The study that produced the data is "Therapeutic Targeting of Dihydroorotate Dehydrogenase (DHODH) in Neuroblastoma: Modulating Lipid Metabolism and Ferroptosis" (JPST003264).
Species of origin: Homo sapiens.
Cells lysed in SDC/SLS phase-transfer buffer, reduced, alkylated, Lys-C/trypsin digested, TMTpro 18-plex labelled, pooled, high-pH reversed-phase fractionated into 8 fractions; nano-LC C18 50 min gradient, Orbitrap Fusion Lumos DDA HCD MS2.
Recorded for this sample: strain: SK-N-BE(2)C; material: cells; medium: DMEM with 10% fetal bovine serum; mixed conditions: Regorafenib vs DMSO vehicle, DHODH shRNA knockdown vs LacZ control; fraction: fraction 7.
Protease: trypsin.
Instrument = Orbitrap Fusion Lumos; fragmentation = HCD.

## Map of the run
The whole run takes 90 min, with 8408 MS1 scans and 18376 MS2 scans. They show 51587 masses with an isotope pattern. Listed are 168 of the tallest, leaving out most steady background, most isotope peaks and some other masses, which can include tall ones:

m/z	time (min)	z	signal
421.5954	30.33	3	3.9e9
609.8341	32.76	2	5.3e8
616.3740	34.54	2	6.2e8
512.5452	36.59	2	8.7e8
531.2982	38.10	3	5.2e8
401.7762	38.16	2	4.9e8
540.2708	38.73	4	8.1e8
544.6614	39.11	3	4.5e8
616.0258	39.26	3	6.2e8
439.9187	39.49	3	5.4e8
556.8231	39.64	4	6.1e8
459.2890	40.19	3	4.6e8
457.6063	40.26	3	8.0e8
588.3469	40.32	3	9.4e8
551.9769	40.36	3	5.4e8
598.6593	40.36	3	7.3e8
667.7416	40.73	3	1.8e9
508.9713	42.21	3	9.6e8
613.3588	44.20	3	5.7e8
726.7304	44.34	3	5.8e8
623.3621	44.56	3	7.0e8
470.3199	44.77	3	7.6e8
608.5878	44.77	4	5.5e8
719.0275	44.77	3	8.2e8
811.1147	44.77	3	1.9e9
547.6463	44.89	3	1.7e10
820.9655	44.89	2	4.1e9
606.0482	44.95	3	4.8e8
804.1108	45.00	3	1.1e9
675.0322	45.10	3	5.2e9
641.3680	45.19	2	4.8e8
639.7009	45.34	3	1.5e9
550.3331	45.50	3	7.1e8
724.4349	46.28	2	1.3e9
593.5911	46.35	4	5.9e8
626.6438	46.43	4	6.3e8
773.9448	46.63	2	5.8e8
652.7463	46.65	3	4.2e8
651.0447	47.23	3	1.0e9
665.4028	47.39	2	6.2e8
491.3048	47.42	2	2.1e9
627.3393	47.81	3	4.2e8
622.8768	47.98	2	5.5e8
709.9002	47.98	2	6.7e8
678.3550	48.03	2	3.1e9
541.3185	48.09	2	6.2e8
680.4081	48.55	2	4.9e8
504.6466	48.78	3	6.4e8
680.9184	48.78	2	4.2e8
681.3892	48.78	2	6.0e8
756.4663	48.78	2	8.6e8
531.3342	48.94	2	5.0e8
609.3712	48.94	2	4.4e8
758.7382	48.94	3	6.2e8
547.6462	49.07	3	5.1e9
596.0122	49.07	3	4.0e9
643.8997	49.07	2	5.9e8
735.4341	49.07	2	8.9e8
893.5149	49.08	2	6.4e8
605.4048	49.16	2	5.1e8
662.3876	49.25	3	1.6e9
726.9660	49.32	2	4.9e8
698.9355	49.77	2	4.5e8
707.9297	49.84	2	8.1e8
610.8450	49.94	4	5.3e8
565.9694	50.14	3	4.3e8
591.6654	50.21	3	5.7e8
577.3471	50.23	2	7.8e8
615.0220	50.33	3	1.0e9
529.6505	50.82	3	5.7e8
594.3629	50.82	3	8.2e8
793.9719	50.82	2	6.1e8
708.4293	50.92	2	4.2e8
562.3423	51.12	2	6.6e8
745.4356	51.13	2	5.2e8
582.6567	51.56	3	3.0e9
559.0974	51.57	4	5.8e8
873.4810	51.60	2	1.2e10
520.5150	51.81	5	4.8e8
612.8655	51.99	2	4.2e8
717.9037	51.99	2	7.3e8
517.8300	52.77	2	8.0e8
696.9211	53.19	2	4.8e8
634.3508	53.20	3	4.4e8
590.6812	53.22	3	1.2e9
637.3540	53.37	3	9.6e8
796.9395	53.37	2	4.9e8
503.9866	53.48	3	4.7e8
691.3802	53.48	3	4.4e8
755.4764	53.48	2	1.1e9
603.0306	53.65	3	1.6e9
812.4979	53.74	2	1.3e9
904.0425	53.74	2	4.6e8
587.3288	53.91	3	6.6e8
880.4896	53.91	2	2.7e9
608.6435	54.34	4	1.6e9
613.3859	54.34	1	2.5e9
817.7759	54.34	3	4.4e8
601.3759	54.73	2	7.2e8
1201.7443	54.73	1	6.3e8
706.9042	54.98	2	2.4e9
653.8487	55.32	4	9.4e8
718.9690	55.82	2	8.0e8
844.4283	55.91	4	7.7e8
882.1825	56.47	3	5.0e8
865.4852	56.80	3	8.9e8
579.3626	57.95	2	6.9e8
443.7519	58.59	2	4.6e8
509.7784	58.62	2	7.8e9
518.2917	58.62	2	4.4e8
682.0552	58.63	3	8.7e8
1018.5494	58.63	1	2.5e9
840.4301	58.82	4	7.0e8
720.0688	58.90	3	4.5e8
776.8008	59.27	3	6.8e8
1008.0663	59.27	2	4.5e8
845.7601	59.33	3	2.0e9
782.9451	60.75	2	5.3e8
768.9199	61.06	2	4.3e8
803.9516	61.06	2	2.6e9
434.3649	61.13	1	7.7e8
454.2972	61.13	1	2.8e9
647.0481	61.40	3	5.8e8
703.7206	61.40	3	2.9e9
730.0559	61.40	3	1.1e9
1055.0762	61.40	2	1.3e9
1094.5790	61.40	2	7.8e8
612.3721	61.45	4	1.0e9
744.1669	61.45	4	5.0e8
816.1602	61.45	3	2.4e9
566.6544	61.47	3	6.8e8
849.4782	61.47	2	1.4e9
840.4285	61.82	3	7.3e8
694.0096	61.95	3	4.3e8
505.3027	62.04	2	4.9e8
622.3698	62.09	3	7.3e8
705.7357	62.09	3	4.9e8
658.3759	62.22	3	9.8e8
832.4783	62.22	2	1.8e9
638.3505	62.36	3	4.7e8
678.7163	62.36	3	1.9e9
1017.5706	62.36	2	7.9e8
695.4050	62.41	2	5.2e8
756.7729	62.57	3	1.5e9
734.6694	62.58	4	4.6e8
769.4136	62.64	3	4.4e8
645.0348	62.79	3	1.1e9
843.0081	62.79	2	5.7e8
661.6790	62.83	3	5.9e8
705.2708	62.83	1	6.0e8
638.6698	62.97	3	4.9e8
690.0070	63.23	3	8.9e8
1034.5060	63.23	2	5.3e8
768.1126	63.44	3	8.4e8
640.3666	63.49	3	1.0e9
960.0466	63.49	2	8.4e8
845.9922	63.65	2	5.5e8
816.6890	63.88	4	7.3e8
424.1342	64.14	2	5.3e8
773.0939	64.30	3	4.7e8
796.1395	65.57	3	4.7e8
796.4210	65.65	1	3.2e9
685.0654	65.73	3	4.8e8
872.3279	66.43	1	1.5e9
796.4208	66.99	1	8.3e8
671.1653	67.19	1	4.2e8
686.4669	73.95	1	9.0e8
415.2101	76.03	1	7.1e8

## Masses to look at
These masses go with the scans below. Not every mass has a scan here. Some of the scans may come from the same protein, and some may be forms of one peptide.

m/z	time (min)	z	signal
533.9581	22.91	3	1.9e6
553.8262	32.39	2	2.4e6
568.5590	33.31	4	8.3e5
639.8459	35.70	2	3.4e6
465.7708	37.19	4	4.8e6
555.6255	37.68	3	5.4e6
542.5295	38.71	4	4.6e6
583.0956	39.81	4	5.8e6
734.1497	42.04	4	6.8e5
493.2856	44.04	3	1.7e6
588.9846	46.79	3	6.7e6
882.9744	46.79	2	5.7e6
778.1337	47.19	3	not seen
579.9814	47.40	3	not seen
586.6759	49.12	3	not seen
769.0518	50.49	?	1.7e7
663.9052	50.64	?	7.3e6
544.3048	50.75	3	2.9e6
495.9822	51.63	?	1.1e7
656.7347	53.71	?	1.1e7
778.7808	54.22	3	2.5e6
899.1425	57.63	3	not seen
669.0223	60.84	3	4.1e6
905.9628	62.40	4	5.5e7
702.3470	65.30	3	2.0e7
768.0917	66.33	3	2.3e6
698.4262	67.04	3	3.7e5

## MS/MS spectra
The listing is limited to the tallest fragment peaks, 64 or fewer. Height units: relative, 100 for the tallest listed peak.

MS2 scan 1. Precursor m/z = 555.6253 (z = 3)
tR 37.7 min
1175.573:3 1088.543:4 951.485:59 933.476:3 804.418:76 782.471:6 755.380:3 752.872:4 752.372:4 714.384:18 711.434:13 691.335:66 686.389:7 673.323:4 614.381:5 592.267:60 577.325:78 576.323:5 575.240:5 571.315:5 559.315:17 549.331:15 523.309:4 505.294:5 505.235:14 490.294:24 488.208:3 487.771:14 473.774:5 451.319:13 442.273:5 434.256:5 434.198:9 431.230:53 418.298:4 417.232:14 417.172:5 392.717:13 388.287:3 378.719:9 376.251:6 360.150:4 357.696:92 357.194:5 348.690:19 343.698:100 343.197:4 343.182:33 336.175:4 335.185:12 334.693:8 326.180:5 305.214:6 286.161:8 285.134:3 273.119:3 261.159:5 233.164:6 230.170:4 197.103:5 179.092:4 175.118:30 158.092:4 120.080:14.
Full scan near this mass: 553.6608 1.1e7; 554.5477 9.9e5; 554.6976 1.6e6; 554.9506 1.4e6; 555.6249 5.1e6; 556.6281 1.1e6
Sequence: [TMTpro]-ANSHFLVSAGSDR
Conf.: 99%
From: General transcription factor 3C polypeptide 2 (GTF3C2, Q8WUA4)
Matched peaks: 175.118 -> y1, 434.198 -> y4, 505.235 -> y5, 592.267 -> y6, 691.335 -> y7, 804.418 -> y8, 951.485 -> y9, 1088.543 -> y10, 1175.573 -> y11, 376.251 -> b1, 490.294 -> b2, 577.325 -> b3, 714.384 -> b4, 357.696 -> b4(2+), 431.230 -> b5(2+), 487.771 -> b6(2+), 158.092 -> y1-NH3, 273.119 -> y2-NH3, 360.150 -> y3-NH3, 417.172 -> y4-NH3, 488.208 -> y5-NH3, 575.240 -> y6-NH3, 673.323 -> y7-H2O, 933.476 -> y9-H2O, 559.315 -> b3-H2O, 348.690 -> b4-H2O(2+), 549.331 -> a3, 686.389 -> a4, 233.164 -> internal FL-CO, 261.159 -> internal FL, 285.134 -> internal HF, 120.080 -> Imm-F, 305.214 -> intact tag

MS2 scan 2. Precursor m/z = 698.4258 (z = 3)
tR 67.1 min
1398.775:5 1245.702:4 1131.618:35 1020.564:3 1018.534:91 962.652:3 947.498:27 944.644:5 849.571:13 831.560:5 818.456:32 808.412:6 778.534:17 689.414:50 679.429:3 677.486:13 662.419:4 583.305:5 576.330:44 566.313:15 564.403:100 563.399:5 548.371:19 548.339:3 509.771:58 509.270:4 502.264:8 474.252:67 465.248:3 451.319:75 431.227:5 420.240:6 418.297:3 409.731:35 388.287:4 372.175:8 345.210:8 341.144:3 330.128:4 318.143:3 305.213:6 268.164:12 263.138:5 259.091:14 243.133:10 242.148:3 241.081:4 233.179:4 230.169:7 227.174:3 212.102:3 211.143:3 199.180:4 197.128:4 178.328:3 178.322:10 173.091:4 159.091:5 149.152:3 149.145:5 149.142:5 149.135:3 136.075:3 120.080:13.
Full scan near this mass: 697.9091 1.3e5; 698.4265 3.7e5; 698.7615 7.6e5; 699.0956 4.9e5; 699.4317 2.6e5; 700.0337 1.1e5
Sequence: [TMTpro]-NRNELAETLALLK[TMTpro]
Conf.: 70%
From: Remodeling and spacing factor 1 (RSF1, Q96T23), if the peptide is right
Matched peaks: 451.319 -> y1, 564.403 -> y2, 677.486 -> y3, 962.652 -> y6, 689.414 -> b3, 345.210 -> b3(2+), 818.456 -> b4, 409.731 -> b4(2+), 1131.618 -> b7, 566.313 -> b7(2+), 944.644 -> y6-H2O, 1398.775 -> b10-H2O

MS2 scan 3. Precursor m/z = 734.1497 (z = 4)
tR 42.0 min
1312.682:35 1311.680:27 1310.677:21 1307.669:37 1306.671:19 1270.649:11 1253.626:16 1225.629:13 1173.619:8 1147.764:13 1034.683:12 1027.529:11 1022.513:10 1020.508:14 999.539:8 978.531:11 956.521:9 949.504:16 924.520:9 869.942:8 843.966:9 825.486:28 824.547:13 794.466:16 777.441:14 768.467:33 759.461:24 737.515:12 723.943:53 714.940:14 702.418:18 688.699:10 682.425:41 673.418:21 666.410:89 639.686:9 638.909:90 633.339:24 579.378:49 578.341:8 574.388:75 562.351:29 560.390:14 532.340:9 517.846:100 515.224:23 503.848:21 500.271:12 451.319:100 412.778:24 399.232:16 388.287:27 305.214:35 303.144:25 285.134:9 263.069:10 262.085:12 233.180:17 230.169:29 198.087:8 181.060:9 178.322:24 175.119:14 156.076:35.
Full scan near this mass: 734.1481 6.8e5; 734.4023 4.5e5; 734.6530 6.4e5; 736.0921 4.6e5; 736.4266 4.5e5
Sequence: [TMTpro]-K[TMTpro]SPLIESTANM[Oxidation]DNNQSQK[TMTpro]
Conf.: 99%
From: Protein phosphatase 1 regulatory subunit 12A (PPP1R12A, O14974)
Matched peaks: 451.319 -> y1, 579.378 -> y2, 666.410 -> y3, 794.466 -> y4, 737.515 -> b1, 824.547 -> b2, 412.778 -> b2(2+), 1034.683 -> b4, 517.846 -> b4(2+), 1147.764 -> b5, 574.388 -> b5(2+), 638.909 -> b6(2+), 682.425 -> b7(2+), 768.467 -> b9(2+), 825.486 -> b10(2+), 956.521 -> b12(2+), 562.351 -> y2-NH3, 777.441 -> y4-NH3, 673.418 -> b7-H2O(2+), 723.943 -> b8-H2O(2+), 759.461 -> b9-H2O(2+), 978.531 -> precursor(3+), 262.085 -> internal NM[Oxidation], 263.069 -> internal M[Oxidation]D, 305.214 -> intact tag

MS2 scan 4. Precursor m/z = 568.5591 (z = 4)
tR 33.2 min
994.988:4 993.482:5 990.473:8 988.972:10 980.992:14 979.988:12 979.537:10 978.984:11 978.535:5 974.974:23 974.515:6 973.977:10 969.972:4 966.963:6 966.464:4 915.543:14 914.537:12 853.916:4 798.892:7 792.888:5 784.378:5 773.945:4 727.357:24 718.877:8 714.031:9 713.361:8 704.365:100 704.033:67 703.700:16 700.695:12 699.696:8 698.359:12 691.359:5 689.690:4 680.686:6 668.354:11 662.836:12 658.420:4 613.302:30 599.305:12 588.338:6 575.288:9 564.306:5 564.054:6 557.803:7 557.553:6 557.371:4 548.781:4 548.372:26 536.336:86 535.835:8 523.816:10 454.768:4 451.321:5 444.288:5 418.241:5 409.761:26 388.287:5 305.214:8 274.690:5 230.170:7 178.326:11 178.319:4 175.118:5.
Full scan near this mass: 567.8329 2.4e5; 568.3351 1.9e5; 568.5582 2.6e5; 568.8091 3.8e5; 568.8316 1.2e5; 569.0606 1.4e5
Sequence: [TMTpro]-RITC[Carbamidomethyl]TC[Carbamidomethyl]EVENRPK[TMTpro]
Conf.: 99%
From: N-chimaerin (CHN1, P15882)
Matched peaks: 451.321 -> y1, 548.372 -> y2, 274.690 -> y2(2+), 409.761 -> y4(2+), 523.816 -> y6(2+), 588.338 -> y7(2+), 668.354 -> y8(2+), 718.877 -> y9(2+), 798.892 -> y10(2+), 418.241 -> b4(2+), 548.781 -> b6(2+), 613.302 -> b7(2+), 662.836 -> b8(2+), 727.357 -> b9(2+), 784.378 -> b10(2+), 575.288 -> b11(3+), 557.371 -> b2-NH3, 658.420 -> b3-NH3, 853.916 -> b11-NH3(2+), 564.054 -> precursor-H2O(4+), 564.306 -> precursor-NH3(4+), 305.214 -> intact tag

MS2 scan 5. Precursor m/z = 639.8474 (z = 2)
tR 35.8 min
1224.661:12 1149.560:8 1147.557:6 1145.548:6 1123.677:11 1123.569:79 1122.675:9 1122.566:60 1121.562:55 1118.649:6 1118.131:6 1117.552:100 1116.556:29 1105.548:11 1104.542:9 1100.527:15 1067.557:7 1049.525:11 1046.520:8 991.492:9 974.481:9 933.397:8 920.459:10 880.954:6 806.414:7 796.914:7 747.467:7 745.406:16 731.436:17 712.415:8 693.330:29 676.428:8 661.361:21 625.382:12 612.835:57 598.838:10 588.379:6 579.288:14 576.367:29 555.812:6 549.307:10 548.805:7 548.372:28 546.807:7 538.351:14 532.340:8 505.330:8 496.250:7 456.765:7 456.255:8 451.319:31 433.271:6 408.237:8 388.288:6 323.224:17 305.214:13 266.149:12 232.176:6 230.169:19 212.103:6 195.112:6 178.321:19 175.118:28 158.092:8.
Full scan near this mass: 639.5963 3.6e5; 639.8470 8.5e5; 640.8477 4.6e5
Sequence: [TMTpro]-GGC[Carbamidomethyl]NINAIR
Conf.: 90%
From: Ankyrin repeat domain-containing protein 17 (ANKRD17, O75179)
Matched peaks: 175.118 -> y1, 579.288 -> b3, 693.330 -> b4, 806.414 -> b5, 920.459 -> b6, 991.492 -> b7, 158.092 -> y1-NH3, 456.255 -> y4-NH3, 305.214 -> intact tag

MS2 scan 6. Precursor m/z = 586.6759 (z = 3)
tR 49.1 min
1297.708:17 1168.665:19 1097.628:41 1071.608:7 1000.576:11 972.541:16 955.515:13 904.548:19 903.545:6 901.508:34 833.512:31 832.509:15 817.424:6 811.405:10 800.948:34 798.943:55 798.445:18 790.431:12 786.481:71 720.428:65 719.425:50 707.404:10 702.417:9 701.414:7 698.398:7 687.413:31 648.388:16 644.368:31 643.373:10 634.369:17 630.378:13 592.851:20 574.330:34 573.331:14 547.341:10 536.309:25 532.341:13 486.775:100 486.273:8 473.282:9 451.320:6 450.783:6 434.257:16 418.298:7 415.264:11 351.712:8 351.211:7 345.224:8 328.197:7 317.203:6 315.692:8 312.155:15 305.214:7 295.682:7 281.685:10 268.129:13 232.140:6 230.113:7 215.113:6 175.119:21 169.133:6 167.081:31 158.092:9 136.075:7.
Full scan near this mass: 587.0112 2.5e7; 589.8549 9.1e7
Sequence: [TMTpro]-REAPVDVLTQIGR
Conf.: 99%
From: Voltage-gated monoatomic cation channel TMEM109 (TMEM109, Q9BVC6)
Matched peaks: 175.119 -> y1, 232.140 -> y2, 345.224 -> y3, 473.282 -> y4, 574.330 -> y5, 687.413 -> y6, 786.481 -> y7, 901.508 -> y8, 1000.576 -> y9, 1097.628 -> y10, 1168.665 -> y11, 1297.708 -> y12, 295.682 -> b2(2+), 972.541 -> b6, 486.775 -> b6(2+), 1071.608 -> b7, 536.309 -> b7(2+), 592.851 -> b8(2+), 643.373 -> b9(2+), 707.404 -> b10(2+), 158.092 -> y1-NH3, 215.113 -> y2-NH3, 328.197 -> y3-NH3, 573.331 -> b2-NH3, 644.368 -> b3-NH3, 955.515 -> b6-NH3, 634.369 -> b9-H2O(2+), 698.398 -> b10-H2O(2+), 230.113 -> internal TQ, 312.155 -> internal PVD, 305.214 -> intact tag

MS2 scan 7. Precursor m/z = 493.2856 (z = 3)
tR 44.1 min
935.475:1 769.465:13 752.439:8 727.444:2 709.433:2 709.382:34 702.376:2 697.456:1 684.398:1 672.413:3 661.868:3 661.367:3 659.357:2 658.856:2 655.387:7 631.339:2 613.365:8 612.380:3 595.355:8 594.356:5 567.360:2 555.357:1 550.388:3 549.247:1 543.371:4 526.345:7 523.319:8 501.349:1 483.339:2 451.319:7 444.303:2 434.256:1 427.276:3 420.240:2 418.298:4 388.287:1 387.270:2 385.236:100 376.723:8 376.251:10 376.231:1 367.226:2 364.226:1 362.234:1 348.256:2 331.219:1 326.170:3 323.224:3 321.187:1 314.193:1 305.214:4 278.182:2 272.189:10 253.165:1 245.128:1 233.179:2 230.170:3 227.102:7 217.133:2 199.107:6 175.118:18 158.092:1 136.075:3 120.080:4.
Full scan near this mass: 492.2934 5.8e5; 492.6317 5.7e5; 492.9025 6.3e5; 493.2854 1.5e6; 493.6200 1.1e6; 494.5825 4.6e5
Sequence: [TMTpro]-AFADPEVLRR
Conf.: 99%
From: Ankyrin repeat domain-containing protein 17 (ANKRD17, O75179) (or a close relative)
Matched peaks: 175.118 -> y1, 331.219 -> y2, 444.303 -> y3, 543.371 -> y4, 272.189 -> y4(2+), 672.413 -> y5, 769.465 -> y6, 385.236 -> y6(2+), 376.251 -> b1, 523.319 -> b2, 594.356 -> b3, 709.382 -> b4, 935.475 -> b6, 158.092 -> y1-NH3, 314.193 -> y2-NH3, 427.276 -> y3-NH3, 526.345 -> y4-NH3, 655.387 -> y5-NH3, 752.439 -> y6-NH3, 376.231 -> y6-H2O(2+), 376.723 -> y6-NH3(2+), 348.256 -> a1, 199.107 -> internal PE-CO, 227.102 -> internal PE, 326.170 -> internal PEV, 595.355 -> internal PEVLR, 120.080 -> Imm-F, 305.214 -> intact tag

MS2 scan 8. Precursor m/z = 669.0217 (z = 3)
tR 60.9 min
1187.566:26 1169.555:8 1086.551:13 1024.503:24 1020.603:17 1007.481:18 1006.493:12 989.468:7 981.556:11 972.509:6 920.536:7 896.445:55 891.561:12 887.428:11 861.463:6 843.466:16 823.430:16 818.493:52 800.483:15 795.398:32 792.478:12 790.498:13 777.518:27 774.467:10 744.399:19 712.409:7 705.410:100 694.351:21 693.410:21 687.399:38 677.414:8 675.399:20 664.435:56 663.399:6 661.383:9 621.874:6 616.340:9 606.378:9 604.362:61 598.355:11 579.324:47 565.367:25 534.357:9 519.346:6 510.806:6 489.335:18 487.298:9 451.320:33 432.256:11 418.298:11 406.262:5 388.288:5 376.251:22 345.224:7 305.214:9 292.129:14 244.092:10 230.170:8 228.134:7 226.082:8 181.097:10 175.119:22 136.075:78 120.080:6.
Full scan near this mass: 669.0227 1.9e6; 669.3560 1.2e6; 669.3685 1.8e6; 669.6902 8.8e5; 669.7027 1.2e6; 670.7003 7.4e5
Sequence: [TMTpro]-AIDTIYQTTDFSGIR
Conf.: 99%
From: Disintegrin and metalloproteinase domain-containing protein 10 (ADAM10, O14672)
Matched peaks: 175.119 -> y1, 345.224 -> y3, 432.256 -> y4, 579.324 -> y5, 694.351 -> y6, 795.398 -> y7, 896.445 -> y8, 1024.503 -> y9, 1187.566 -> y10, 376.251 -> b1, 489.335 -> b2, 604.362 -> b3, 705.410 -> b4, 818.493 -> b5, 981.556 -> b6, 1006.493 -> y9-H2O, 1007.481 -> y9-NH3, 1169.555 -> y10-H2O, 687.399 -> b4-H2O, 800.483 -> b5-H2O, 677.414 -> a4, 790.498 -> a5, 292.129 -> internal YQ, 120.080 -> Imm-F, 136.075 -> Imm-Y, 305.214 -> intact tag

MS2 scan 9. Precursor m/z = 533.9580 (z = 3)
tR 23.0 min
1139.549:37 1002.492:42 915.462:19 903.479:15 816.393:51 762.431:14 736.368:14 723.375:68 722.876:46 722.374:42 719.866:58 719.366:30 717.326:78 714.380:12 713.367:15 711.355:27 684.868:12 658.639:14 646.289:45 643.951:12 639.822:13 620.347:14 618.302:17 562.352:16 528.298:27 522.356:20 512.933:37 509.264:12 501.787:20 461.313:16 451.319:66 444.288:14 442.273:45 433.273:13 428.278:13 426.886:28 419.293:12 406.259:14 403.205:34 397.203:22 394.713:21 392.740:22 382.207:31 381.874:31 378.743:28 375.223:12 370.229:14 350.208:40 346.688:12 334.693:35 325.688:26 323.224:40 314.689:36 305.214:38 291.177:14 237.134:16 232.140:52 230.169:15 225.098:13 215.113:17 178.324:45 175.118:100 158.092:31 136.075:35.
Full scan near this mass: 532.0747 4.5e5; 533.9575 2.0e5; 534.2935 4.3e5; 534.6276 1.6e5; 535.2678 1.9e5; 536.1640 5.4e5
Sequence: [TMTpro]-RHSVVAGGGGGEGR
Conf.: 99%
From: La-related protein 1 (LARP1, Q6PKG0)
Matched peaks: 175.118 -> y1, 232.140 -> y2, 646.289 -> y8, 717.326 -> y9, 816.393 -> y10, 915.462 -> y11, 1002.492 -> y12, 1139.549 -> y13, 461.313 -> b1, 392.740 -> b4(2+), 442.273 -> b5(2+), 620.347 -> b11(2+), 684.868 -> b12(2+), 158.092 -> y1-NH3, 215.113 -> y2-NH3, 291.177 -> b2-NH3(2+), 334.693 -> b3-NH3(2+), 433.273 -> b5-H2O(2+), 305.214 -> intact tag

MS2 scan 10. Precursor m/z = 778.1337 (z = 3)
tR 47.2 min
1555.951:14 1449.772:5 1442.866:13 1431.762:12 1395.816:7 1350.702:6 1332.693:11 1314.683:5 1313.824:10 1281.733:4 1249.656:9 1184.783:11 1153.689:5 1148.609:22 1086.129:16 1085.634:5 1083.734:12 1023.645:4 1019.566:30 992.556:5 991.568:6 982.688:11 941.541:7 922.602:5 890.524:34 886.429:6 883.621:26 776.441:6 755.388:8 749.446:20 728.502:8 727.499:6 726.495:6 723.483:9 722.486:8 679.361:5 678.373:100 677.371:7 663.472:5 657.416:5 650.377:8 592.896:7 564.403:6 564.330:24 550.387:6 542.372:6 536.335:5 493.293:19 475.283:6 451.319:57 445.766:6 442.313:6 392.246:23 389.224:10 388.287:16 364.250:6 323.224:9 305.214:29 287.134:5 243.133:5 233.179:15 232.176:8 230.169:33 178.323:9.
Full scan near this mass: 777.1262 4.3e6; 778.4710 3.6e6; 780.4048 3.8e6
Sequence: [TMTpro]-STANVLEETTVK[TMTpro]K[TMTpro]
Conf.: 99%
From: Remodeling and spacing factor 1 (RSF1, Q96T23)
Matched peaks: 451.319 -> y1, 883.621 -> y2, 442.313 -> y2(2+), 982.688 -> y3, 1083.734 -> y4, 542.372 -> y4(2+), 1184.783 -> y5, 592.896 -> y5(2+), 1313.824 -> y6, 657.416 -> y6(2+), 1442.866 -> y7, 1555.951 -> y8, 392.246 -> b1, 493.293 -> b2, 564.330 -> b3, 678.373 -> b4, 890.524 -> b6, 1019.566 -> b7, 1148.609 -> b8, 1249.656 -> b9, 1350.702 -> b10, 1449.772 -> b11, 941.541 -> b12(2+), 475.283 -> b2-H2O, 1332.693 -> b10-H2O, 1431.762 -> b11-H2O, 364.250 -> a1, 536.335 -> a3, 650.377 -> a4, 991.568 -> a7, 243.133 -> internal LE, 287.134 -> internal TAN, 305.214 -> intact tag

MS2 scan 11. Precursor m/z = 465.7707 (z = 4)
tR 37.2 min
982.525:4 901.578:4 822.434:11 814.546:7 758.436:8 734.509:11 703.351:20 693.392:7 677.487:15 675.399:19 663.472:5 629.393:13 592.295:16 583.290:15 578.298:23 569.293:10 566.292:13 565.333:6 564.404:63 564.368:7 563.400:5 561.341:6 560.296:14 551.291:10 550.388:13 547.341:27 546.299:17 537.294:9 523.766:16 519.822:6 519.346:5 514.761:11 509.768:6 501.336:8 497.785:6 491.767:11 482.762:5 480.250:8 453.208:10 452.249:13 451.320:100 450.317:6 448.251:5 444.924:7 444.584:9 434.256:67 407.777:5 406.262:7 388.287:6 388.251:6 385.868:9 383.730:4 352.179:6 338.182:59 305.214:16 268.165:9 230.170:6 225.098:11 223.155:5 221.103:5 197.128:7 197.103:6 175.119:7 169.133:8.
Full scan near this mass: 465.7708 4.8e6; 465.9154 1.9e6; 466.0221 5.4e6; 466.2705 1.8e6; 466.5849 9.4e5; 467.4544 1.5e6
Sequence: [TMTpro]-ELQM[Oxidation]HSHLLK[TMTpro]
Conf.: 99%
From: 2-oxoadipate dehydrogenase complex component E1 (DHTKD1, Q96HY7)
Matched peaks: 451.320 -> y1, 564.404 -> y2, 677.487 -> y3, 814.546 -> y4, 407.777 -> y4(2+), 901.578 -> y5, 519.822 -> y6(2+), 434.256 -> b1, 547.341 -> b2, 675.399 -> b3, 822.434 -> b4, 480.250 -> b5(2+), 523.766 -> b6(2+), 592.295 -> b7(2+), 758.436 -> b4-CH4SO, 982.525 -> b6-CH4SO, 514.761 -> b6-H2O(2+), 583.290 -> b7-H2O(2+), 406.262 -> a1, 519.346 -> a2, 197.103 -> internal HS-CO, 225.098 -> internal HS, 305.214 -> intact tag
Further peaks fit a co-eluting peptide: [TMTpro]-M[Oxidation]LQHIDYR [z=3] - 175.119 -> y1, 338.182 -> y2, 453.208 -> y3, 565.333 -> b2, 566.292 -> y4, 693.392 -> b3, 703.351 -> y5

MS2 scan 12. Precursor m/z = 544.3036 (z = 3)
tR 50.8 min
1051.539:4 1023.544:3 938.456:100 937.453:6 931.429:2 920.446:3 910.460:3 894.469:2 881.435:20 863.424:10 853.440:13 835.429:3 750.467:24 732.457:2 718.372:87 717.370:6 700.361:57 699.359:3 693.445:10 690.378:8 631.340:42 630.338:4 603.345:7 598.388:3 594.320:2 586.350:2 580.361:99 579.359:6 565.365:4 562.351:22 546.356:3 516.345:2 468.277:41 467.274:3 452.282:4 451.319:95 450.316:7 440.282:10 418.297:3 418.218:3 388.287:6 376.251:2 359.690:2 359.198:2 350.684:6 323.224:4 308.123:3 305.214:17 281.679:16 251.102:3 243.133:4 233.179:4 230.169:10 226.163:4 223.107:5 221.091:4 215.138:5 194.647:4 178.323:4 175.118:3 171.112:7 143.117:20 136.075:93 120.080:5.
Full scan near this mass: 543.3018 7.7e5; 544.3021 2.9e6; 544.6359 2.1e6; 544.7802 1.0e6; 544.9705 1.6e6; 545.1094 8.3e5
Sequence: [TMTpro]-YYSYGLEK[TMTpro]
Conf.: 99%
From: La-related protein 1 (LARP1, Q6PKG0)
Matched peaks: 451.319 -> y1, 226.163 -> y1(2+), 580.361 -> y2, 693.445 -> y3, 750.467 -> y4, 468.277 -> b1, 631.340 -> b2, 718.372 -> b3, 881.435 -> b4, 938.456 -> b5, 1051.539 -> b6, 562.351 -> y2-H2O, 281.679 -> y2-H2O(2+), 732.457 -> y4-H2O, 700.361 -> b3-H2O, 863.424 -> b4-H2O, 920.446 -> b5-H2O, 440.282 -> a1, 603.345 -> a2, 690.378 -> a3, 853.440 -> a4, 910.460 -> a5, 1023.544 -> a6, 143.117 -> internal GL-CO, 171.112 -> internal GL, 215.138 -> internal LE-CO, 221.091 -> internal YG, 223.107 -> internal YS-CO, 243.133 -> internal LE, 251.102 -> internal YS, 308.123 -> internal SYG, 136.075 -> Imm-Y, 305.214 -> intact tag

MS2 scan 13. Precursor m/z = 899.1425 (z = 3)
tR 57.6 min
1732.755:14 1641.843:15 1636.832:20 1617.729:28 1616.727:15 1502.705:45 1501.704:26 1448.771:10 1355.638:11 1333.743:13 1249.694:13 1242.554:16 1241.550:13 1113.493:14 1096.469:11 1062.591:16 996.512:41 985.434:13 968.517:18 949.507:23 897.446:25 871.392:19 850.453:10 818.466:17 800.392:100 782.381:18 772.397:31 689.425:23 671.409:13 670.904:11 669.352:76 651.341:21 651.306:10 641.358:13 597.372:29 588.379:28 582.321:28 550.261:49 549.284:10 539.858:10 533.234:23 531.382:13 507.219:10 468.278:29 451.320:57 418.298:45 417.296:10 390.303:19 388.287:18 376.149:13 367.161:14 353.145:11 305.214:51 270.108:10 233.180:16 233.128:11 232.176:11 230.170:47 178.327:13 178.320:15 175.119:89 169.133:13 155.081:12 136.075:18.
Sequence: [TMTpro]-LIK[TMTpro]DDFLQ[Deamidated]QNGYTPYDR
Conf.: 70%
Alternative assignments: [TMTpro]-LIK[TMTpro]DDFLQQNGYTPYDR selected as M+1, probability 25%
From: V-type proton ATPase catalytic subunit A (ATP6V1A, P38606)
Matched peaks (best match): 175.119 -> y1, 550.261 -> y4, 651.306 -> y5, 871.392 -> y7, 985.434 -> y8, 1113.493 -> y9, 1617.729 -> y13, 1732.755 -> y14, 418.298 -> b1, 531.382 -> b2, 539.858 -> b4(2+), 597.372 -> b5(2+), 670.904 -> b6(2+), 533.234 -> y4-NH3, 1096.469 -> y9-NH3, 390.303 -> a1, 376.149 -> internal PYD, 136.075 -> Imm-Y, 305.214 -> intact tag, 671.409 -> b6(2+) 13C

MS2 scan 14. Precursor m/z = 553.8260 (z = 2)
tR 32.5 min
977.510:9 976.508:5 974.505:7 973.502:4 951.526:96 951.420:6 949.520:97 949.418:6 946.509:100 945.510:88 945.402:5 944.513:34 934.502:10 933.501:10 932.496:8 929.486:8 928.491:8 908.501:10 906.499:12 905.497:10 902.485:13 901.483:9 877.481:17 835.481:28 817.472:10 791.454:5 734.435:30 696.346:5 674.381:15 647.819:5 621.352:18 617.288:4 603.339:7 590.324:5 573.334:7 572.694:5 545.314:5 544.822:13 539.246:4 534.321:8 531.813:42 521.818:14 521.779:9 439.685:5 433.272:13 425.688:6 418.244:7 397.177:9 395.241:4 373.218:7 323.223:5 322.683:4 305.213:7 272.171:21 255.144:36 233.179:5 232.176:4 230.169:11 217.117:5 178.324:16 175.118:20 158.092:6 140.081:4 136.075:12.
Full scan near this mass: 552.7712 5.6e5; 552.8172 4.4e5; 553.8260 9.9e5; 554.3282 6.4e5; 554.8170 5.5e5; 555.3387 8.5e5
Sequence: [TMTpro]-QTSLTPR
Conf.: 99%
From: ATP-dependent clpX-like chaperone, mitochondrial (CLPX, O76031)
Matched peaks: 175.118 -> y1, 272.171 -> y2, 373.218 -> y3, 573.334 -> y5, 674.381 -> y6, 433.272 -> b1, 534.321 -> b2, 621.352 -> b3, 734.435 -> b4, 835.481 -> b5, 158.092 -> y1-NH3, 255.144 -> y2-NH3, 603.339 -> b3-H2O, 817.472 -> b5-H2O, 544.822 -> precursor-H2O(2+), 545.314 -> precursor-NH3(2+), 305.213 -> intact tag

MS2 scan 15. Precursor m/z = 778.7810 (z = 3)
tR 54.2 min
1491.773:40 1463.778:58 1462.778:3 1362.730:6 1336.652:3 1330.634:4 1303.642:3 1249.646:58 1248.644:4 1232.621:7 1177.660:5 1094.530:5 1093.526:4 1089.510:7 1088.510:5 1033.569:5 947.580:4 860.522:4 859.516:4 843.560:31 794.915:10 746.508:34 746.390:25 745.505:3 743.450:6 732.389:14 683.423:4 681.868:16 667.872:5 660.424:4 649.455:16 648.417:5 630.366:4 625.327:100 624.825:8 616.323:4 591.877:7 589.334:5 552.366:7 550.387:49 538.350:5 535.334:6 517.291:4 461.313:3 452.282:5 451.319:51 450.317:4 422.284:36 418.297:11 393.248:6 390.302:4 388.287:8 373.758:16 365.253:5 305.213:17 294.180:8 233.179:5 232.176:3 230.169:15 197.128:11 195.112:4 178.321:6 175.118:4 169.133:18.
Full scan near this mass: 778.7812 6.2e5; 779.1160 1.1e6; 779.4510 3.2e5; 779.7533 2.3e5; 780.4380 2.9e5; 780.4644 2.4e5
Sequence: [TMTpro]-RWIGSETDLEPPVVK[TMTpro]
Conf.: 99%
From: Protein phosphatase 1 regulatory subunit 12A (PPP1R12A, O14974)
Matched peaks: 451.319 -> y1, 550.387 -> y2, 649.455 -> y3, 746.508 -> y4, 373.758 -> y4(2+), 843.560 -> y5, 422.284 -> y5(2+), 461.313 -> b1, 1033.569 -> b6, 517.291 -> b6(2+), 1249.646 -> b8, 625.327 -> b8(2+), 1362.730 -> b9, 681.868 -> b9(2+), 1491.773 -> b10, 746.390 -> b10(2+), 794.915 -> b11(2+), 630.366 -> b2-NH3, 743.450 -> b3-NH3, 1232.621 -> b8-NH3, 616.323 -> b8-H2O(2+), 1463.778 -> a10, 169.133 -> internal PV-CO, 195.112 -> internal PP, 197.128 -> internal PV, 294.180 -> internal PPV, 393.248 -> internal PPVV, 305.213 -> intact tag

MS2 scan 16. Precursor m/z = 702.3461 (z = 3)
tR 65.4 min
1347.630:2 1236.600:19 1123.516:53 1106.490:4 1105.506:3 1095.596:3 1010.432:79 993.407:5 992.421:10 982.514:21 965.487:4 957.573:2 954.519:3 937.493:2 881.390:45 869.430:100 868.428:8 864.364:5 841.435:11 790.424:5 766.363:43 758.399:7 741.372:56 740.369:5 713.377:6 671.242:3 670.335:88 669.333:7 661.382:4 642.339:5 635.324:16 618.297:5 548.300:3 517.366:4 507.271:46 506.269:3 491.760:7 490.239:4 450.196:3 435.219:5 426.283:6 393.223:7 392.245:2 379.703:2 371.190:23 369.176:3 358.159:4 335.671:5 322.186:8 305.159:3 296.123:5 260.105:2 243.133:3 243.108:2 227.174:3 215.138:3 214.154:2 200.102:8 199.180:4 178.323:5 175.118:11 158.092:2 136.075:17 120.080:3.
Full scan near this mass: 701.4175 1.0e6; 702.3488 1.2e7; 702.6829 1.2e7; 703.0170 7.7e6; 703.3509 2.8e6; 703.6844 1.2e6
Sequence: [TMTpro]-SDYAQLLEDMQNAFR
Conf.: 99%
From: V-type proton ATPase catalytic subunit A (ATP6V1A, P38606)
Matched peaks: 175.118 -> y1, 322.186 -> y2, 393.223 -> y3, 635.324 -> y5, 766.363 -> y6, 881.390 -> y7, 1010.432 -> y8, 1123.516 -> y9, 1236.600 -> y10, 392.245 -> b1, 507.271 -> b2, 670.335 -> b3, 741.372 -> b4, 869.430 -> b5, 982.514 -> b6, 1095.596 -> b7, 158.092 -> y1-NH3, 305.159 -> y2-NH3, 490.239 -> y4-NH3, 618.297 -> y5-NH3, 864.364 -> y7-NH3, 992.421 -> y8-H2O, 993.407 -> y8-NH3, 1105.506 -> y9-H2O, 1106.490 -> y9-NH3, 1347.630 -> y11-NH3, 965.487 -> b6-NH3, 642.339 -> a3, 713.377 -> a4, 841.435 -> a5, 954.519 -> a6, 199.180 -> internal LL-CO, 200.102 -> internal AQ, 215.138 -> internal LE-CO, 227.174 -> internal LL, 243.108 -> internal QN, 243.133 -> internal LE, 260.105 -> internal MQ, 358.159 -> internal LED, 120.080 -> Imm-F, 136.075 -> Imm-Y

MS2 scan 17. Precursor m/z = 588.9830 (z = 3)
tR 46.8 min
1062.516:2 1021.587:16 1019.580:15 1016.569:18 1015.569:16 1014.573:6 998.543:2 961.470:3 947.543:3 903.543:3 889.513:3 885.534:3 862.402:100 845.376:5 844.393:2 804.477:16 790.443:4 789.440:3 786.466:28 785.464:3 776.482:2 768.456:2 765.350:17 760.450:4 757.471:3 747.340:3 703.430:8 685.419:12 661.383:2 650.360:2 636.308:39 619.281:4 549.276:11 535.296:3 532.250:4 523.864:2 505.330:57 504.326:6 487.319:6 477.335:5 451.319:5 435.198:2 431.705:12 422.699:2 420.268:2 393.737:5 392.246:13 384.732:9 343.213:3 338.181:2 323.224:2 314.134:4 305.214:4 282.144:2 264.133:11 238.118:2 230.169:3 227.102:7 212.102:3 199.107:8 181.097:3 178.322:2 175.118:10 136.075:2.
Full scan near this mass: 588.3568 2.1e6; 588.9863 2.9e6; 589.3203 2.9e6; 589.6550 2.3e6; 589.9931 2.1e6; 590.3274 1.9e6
Sequence: [TMTpro]-SLPTTVPESPNYR
Conf.: 99%
From: La-related protein 1 (LARP1, Q6PKG0)
Matched peaks: 175.118 -> y1, 338.181 -> y2, 549.276 -> y4, 636.308 -> y5, 765.350 -> y6, 862.402 -> y7, 431.705 -> y7(2+), 961.470 -> y8, 1062.516 -> y9, 392.246 -> b1, 505.330 -> b2, 703.430 -> b4, 804.477 -> b5, 903.543 -> b6, 435.198 -> y3-NH3, 532.250 -> y4-NH3, 619.281 -> y5-NH3, 747.340 -> y6-H2O, 844.393 -> y7-H2O, 845.376 -> y7-NH3, 422.699 -> y7-H2O(2+), 487.319 -> b2-H2O, 685.419 -> b4-H2O, 786.466 -> b5-H2O, 885.534 -> b6-H2O, 477.335 -> a2, 776.482 -> a5, 181.097 -> internal PT-H2O, 199.107 -> internal PT, 212.102 -> internal PN, 227.102 -> internal PE, 314.134 -> internal PES, 136.075 -> Imm-Y, 305.214 -> intact tag

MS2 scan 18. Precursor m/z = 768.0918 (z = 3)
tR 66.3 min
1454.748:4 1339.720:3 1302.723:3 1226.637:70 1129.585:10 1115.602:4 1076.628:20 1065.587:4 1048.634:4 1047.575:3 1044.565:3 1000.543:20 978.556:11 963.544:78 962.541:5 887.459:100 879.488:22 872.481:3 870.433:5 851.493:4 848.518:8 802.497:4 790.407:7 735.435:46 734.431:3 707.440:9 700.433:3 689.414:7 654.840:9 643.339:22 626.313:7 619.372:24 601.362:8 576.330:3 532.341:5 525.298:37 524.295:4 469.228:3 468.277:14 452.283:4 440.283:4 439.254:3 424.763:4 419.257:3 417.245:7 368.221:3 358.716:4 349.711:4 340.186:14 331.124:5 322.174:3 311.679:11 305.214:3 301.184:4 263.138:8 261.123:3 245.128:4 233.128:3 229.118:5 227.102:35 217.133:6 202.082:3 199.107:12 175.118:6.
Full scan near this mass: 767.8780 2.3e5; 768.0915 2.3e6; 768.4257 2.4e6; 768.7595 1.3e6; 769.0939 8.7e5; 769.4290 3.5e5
Sequence: [TMTpro]-YGPLLDLPELPFPELER
Conf.: 99%
From: Remodeling and spacing factor 1 (RSF1, Q96T23)
Matched peaks: 175.118 -> y1, 417.245 -> y3, 643.339 -> y5, 322.174 -> y5(2+), 790.407 -> y6, 887.459 -> y7, 1000.543 -> y8, 1129.585 -> y9, 1226.637 -> y10, 1339.720 -> y11, 1454.748 -> y12, 468.277 -> b1, 525.298 -> b2, 735.435 -> b4, 848.518 -> b5, 963.544 -> b6, 1076.628 -> b7, 1302.723 -> b9, 626.313 -> y5-NH3, 870.433 -> y7-NH3, 440.283 -> a1, 707.440 -> a4, 1048.634 -> a7, 199.107 -> internal PE-CO, 217.133 -> internal PF-CO, 227.102 -> internal PE, 229.118 -> internal LD, 245.128 -> internal PF, 340.186 -> internal LPE, 439.254 -> internal PLLD, 469.228 -> internal PELE, 305.214 -> intact tag

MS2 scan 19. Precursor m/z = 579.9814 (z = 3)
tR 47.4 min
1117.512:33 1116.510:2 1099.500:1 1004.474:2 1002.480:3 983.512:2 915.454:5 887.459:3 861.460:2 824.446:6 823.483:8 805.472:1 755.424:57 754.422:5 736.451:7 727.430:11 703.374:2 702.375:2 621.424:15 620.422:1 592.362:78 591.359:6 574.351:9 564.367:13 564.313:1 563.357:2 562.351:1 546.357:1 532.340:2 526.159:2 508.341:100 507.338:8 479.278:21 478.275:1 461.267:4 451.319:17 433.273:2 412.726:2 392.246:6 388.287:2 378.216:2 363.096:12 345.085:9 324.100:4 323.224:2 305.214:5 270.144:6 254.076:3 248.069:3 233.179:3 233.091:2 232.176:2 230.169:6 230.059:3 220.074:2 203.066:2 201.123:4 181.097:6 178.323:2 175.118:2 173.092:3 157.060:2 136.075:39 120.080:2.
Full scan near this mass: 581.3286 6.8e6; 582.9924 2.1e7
Sequence: [TMTpro]-SSLYC[Carbamidomethyl]SDIGK[TMTpro]
Conf.: 99%
From: 2-oxoadipate dehydrogenase complex component E1 (DHTKD1, Q96HY7)
Matched peaks: 451.319 -> y1, 508.341 -> y2, 621.424 -> y3, 736.451 -> y4, 823.483 -> y5, 983.512 -> y6, 392.246 -> b1, 479.278 -> b2, 592.362 -> b3, 755.424 -> b4, 915.454 -> b5, 1002.480 -> b6, 1117.512 -> b7, 805.472 -> y5-H2O, 461.267 -> b2-H2O, 574.351 -> b3-H2O, 1099.500 -> b7-H2O, 564.367 -> a3, 727.430 -> a4, 887.459 -> a5, 201.123 -> internal SL, 203.066 -> internal SD, 220.074 -> internal C[Carbamidomethyl]S-CO, 230.059 -> internal C[Carbamidomethyl]S-H2O, 248.069 -> internal C[Carbamidomethyl]S, 324.100 -> internal YC[Carbamidomethyl], 345.085 -> internal C[Carbamidomethyl]SD-H2O, 363.096 -> internal C[Carbamidomethyl]SD, 526.159 -> internal YC[Carbamidomethyl]SD, 136.075 -> Imm-Y, 305.214 -> intact tag

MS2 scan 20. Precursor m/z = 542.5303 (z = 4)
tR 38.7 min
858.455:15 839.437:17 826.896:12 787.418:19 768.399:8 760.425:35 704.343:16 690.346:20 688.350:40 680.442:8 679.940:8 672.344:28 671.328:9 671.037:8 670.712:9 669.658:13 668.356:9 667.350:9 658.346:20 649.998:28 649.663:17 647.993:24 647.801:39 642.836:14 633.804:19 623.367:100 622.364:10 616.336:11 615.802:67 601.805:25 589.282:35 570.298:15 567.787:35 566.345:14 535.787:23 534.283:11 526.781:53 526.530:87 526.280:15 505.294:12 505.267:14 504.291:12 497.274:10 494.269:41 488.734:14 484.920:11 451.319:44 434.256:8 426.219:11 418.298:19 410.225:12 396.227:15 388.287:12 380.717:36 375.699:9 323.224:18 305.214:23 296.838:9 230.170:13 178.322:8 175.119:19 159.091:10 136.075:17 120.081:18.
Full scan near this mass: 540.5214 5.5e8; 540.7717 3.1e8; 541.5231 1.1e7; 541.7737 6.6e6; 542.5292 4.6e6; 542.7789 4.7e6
Sequence: [TMTpro]-RDGWPAM[Oxidation]C[Carbamidomethyl]IHGDK[TMTpro]
Conf.: 99%
From: Probable ATP-dependent RNA helicase DDX17 (DDX17, Q92841)
Matched peaks: 451.319 -> y1, 566.345 -> y2, 623.367 -> y3, 760.425 -> y4, 380.717 -> y4(2+), 410.225 -> b4(2+), 494.269 -> b6(2+), 567.787 -> b7(2+), 647.801 -> b8(2+), 704.343 -> b9(2+), 616.336 -> b3-NH3, 526.530 -> precursor-CH4SO(4+), 159.091 -> Imm-W, 305.214 -> intact tag, 526.781 -> precursor-CH4SO(4+) 13C

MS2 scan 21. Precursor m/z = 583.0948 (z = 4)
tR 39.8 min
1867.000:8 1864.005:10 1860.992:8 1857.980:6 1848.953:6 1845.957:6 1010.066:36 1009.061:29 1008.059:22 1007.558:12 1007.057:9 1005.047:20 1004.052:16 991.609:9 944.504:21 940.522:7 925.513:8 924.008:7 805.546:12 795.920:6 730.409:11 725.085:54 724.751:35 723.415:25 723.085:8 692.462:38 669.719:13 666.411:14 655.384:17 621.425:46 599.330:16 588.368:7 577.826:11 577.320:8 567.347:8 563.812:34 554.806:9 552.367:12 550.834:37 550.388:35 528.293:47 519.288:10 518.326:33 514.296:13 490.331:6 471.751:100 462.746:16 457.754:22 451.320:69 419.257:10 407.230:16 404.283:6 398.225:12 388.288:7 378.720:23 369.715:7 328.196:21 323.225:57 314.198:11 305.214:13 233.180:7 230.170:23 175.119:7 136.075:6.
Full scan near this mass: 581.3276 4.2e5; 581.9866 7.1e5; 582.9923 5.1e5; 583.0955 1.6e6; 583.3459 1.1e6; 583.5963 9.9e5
Sequence: [TMTpro]-DVIYPYVYEK[TMTpro]K[TMTpro]
Conf.: 30%
From: Metalloreductase STEAP4 (STEAP4, Q687X5), if the peptide is right
Matched peaks: 451.320 -> y1, 588.368 -> y4(2+), 136.075 -> Imm-Y, 305.214 -> intact tag

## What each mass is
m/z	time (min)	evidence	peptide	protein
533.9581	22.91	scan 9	[TMTpro]-RHSVVAGGGGGEGR	LARP1
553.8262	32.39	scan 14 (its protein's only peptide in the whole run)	[TMTpro]-QTSLTPR	CLPX (rests on one peptide)
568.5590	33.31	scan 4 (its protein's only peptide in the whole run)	[TMTpro]-RITC[Carbamidomethyl]TC[Carbamidomethyl]EVENRPK[TMTpro]	CHN1 (rests on one peptide)
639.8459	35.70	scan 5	[TMTpro]-GGC[Carbamidomethyl]NINAIR	ANKRD17
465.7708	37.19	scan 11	[TMTpro]-ELQM[Oxidation]HSHLLK[TMTpro]	DHTKD1
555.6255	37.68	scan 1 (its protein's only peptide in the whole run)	[TMTpro]-ANSHFLVSAGSDR	GTF3C2 (rests on one peptide)
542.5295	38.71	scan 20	[TMTpro]-RDGWPAM[Oxidation]C[Carbamidomethyl]IHGDK[TMTpro]	DDX17
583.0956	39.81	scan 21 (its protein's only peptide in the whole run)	[TMTpro]-DVIYPYVYEK[TMTpro]K[TMTpro] (only a guess)	STEAP4, if the peptide is right (rests on one peptide)
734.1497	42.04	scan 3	[TMTpro]-K[TMTpro]SPLIESTANM[Oxidation]DNNQSQK[TMTpro]	PPP1R12A
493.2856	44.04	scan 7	[TMTpro]-AFADPEVLRR	ANKRD17 (or a close relative)
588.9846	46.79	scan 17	[TMTpro]-SLPTTVPESPNYR	LARP1
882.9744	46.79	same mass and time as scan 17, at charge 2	[TMTpro]-SLPTTVPESPNYR	LARP1
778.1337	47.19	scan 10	[TMTpro]-STANVLEETTVK[TMTpro]K[TMTpro]	RSF1
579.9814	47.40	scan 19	[TMTpro]-SSLYC[Carbamidomethyl]SDIGK[TMTpro]	DHTKD1
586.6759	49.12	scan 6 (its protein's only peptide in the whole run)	[TMTpro]-REAPVDVLTQIGR	TMEM109 (rests on one peptide)
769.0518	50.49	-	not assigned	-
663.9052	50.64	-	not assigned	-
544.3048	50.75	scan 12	[TMTpro]-YYSYGLEK[TMTpro]	LARP1
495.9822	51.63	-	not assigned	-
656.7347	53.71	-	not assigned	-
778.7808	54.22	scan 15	[TMTpro]-RWIGSETDLEPPVVK[TMTpro]	PPP1R12A
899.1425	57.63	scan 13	[TMTpro]-LIK[TMTpro]DDFLQ[Deamidated]QNGYTPYDR (uncertain)	ATP6V1A
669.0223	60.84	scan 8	[TMTpro]-AIDTIYQTTDFSGIR	ADAM10
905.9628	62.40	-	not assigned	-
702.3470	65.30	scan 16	[TMTpro]-SDYAQLLEDMQNAFR	ATP6V1A
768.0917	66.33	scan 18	[TMTpro]-YGPLLDLPELPFPELER	RSF1
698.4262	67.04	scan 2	[TMTpro]-NRNELAETLALLK[TMTpro] (uncertain)	RSF1, if the peptide is right

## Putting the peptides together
- Scans 3 and 15: 2 peptides of Protein phosphatase 1 regulatory subunit 12A (PPP1R12A, O14974). These scans cover residues 16-30 and 298-315 of its 1030 residues.
- Scans 5 and 7: 2 peptides of Ankyrin repeat domain-containing protein 17 (ANKRD17, O75179). These scans cover residues 194-203 and 1744-1752 of its 2603 residues. 1 of the peptides could also come from a close relative.
- Scans 9, 12 and 17: 3 peptides of La-related protein 1 (LARP1, Q6PKG0). These scans cover residues 766-778, 957-964 and 1038-1051 of its 1096 residues.
- Scans 10 and 18: 2 peptides of Remodeling and spacing factor 1 (RSF1, Q96T23). These scans cover residues 33-49 and 266-278 of its 1441 residues. Scan 2 may belong here too.
- Scans 11 and 19: 2 peptides of 2-oxoadipate dehydrogenase complex component E1 (DHTKD1, Q96HY7). These scans cover residues 379-388 and 544-553 of its 919 residues.
- Scans 13 and 16: 2 peptides of V-type proton ATPase catalytic subunit A (ATP6V1A, P38606). These scans cover residues 514-530 and 599-613 of its 617 residues.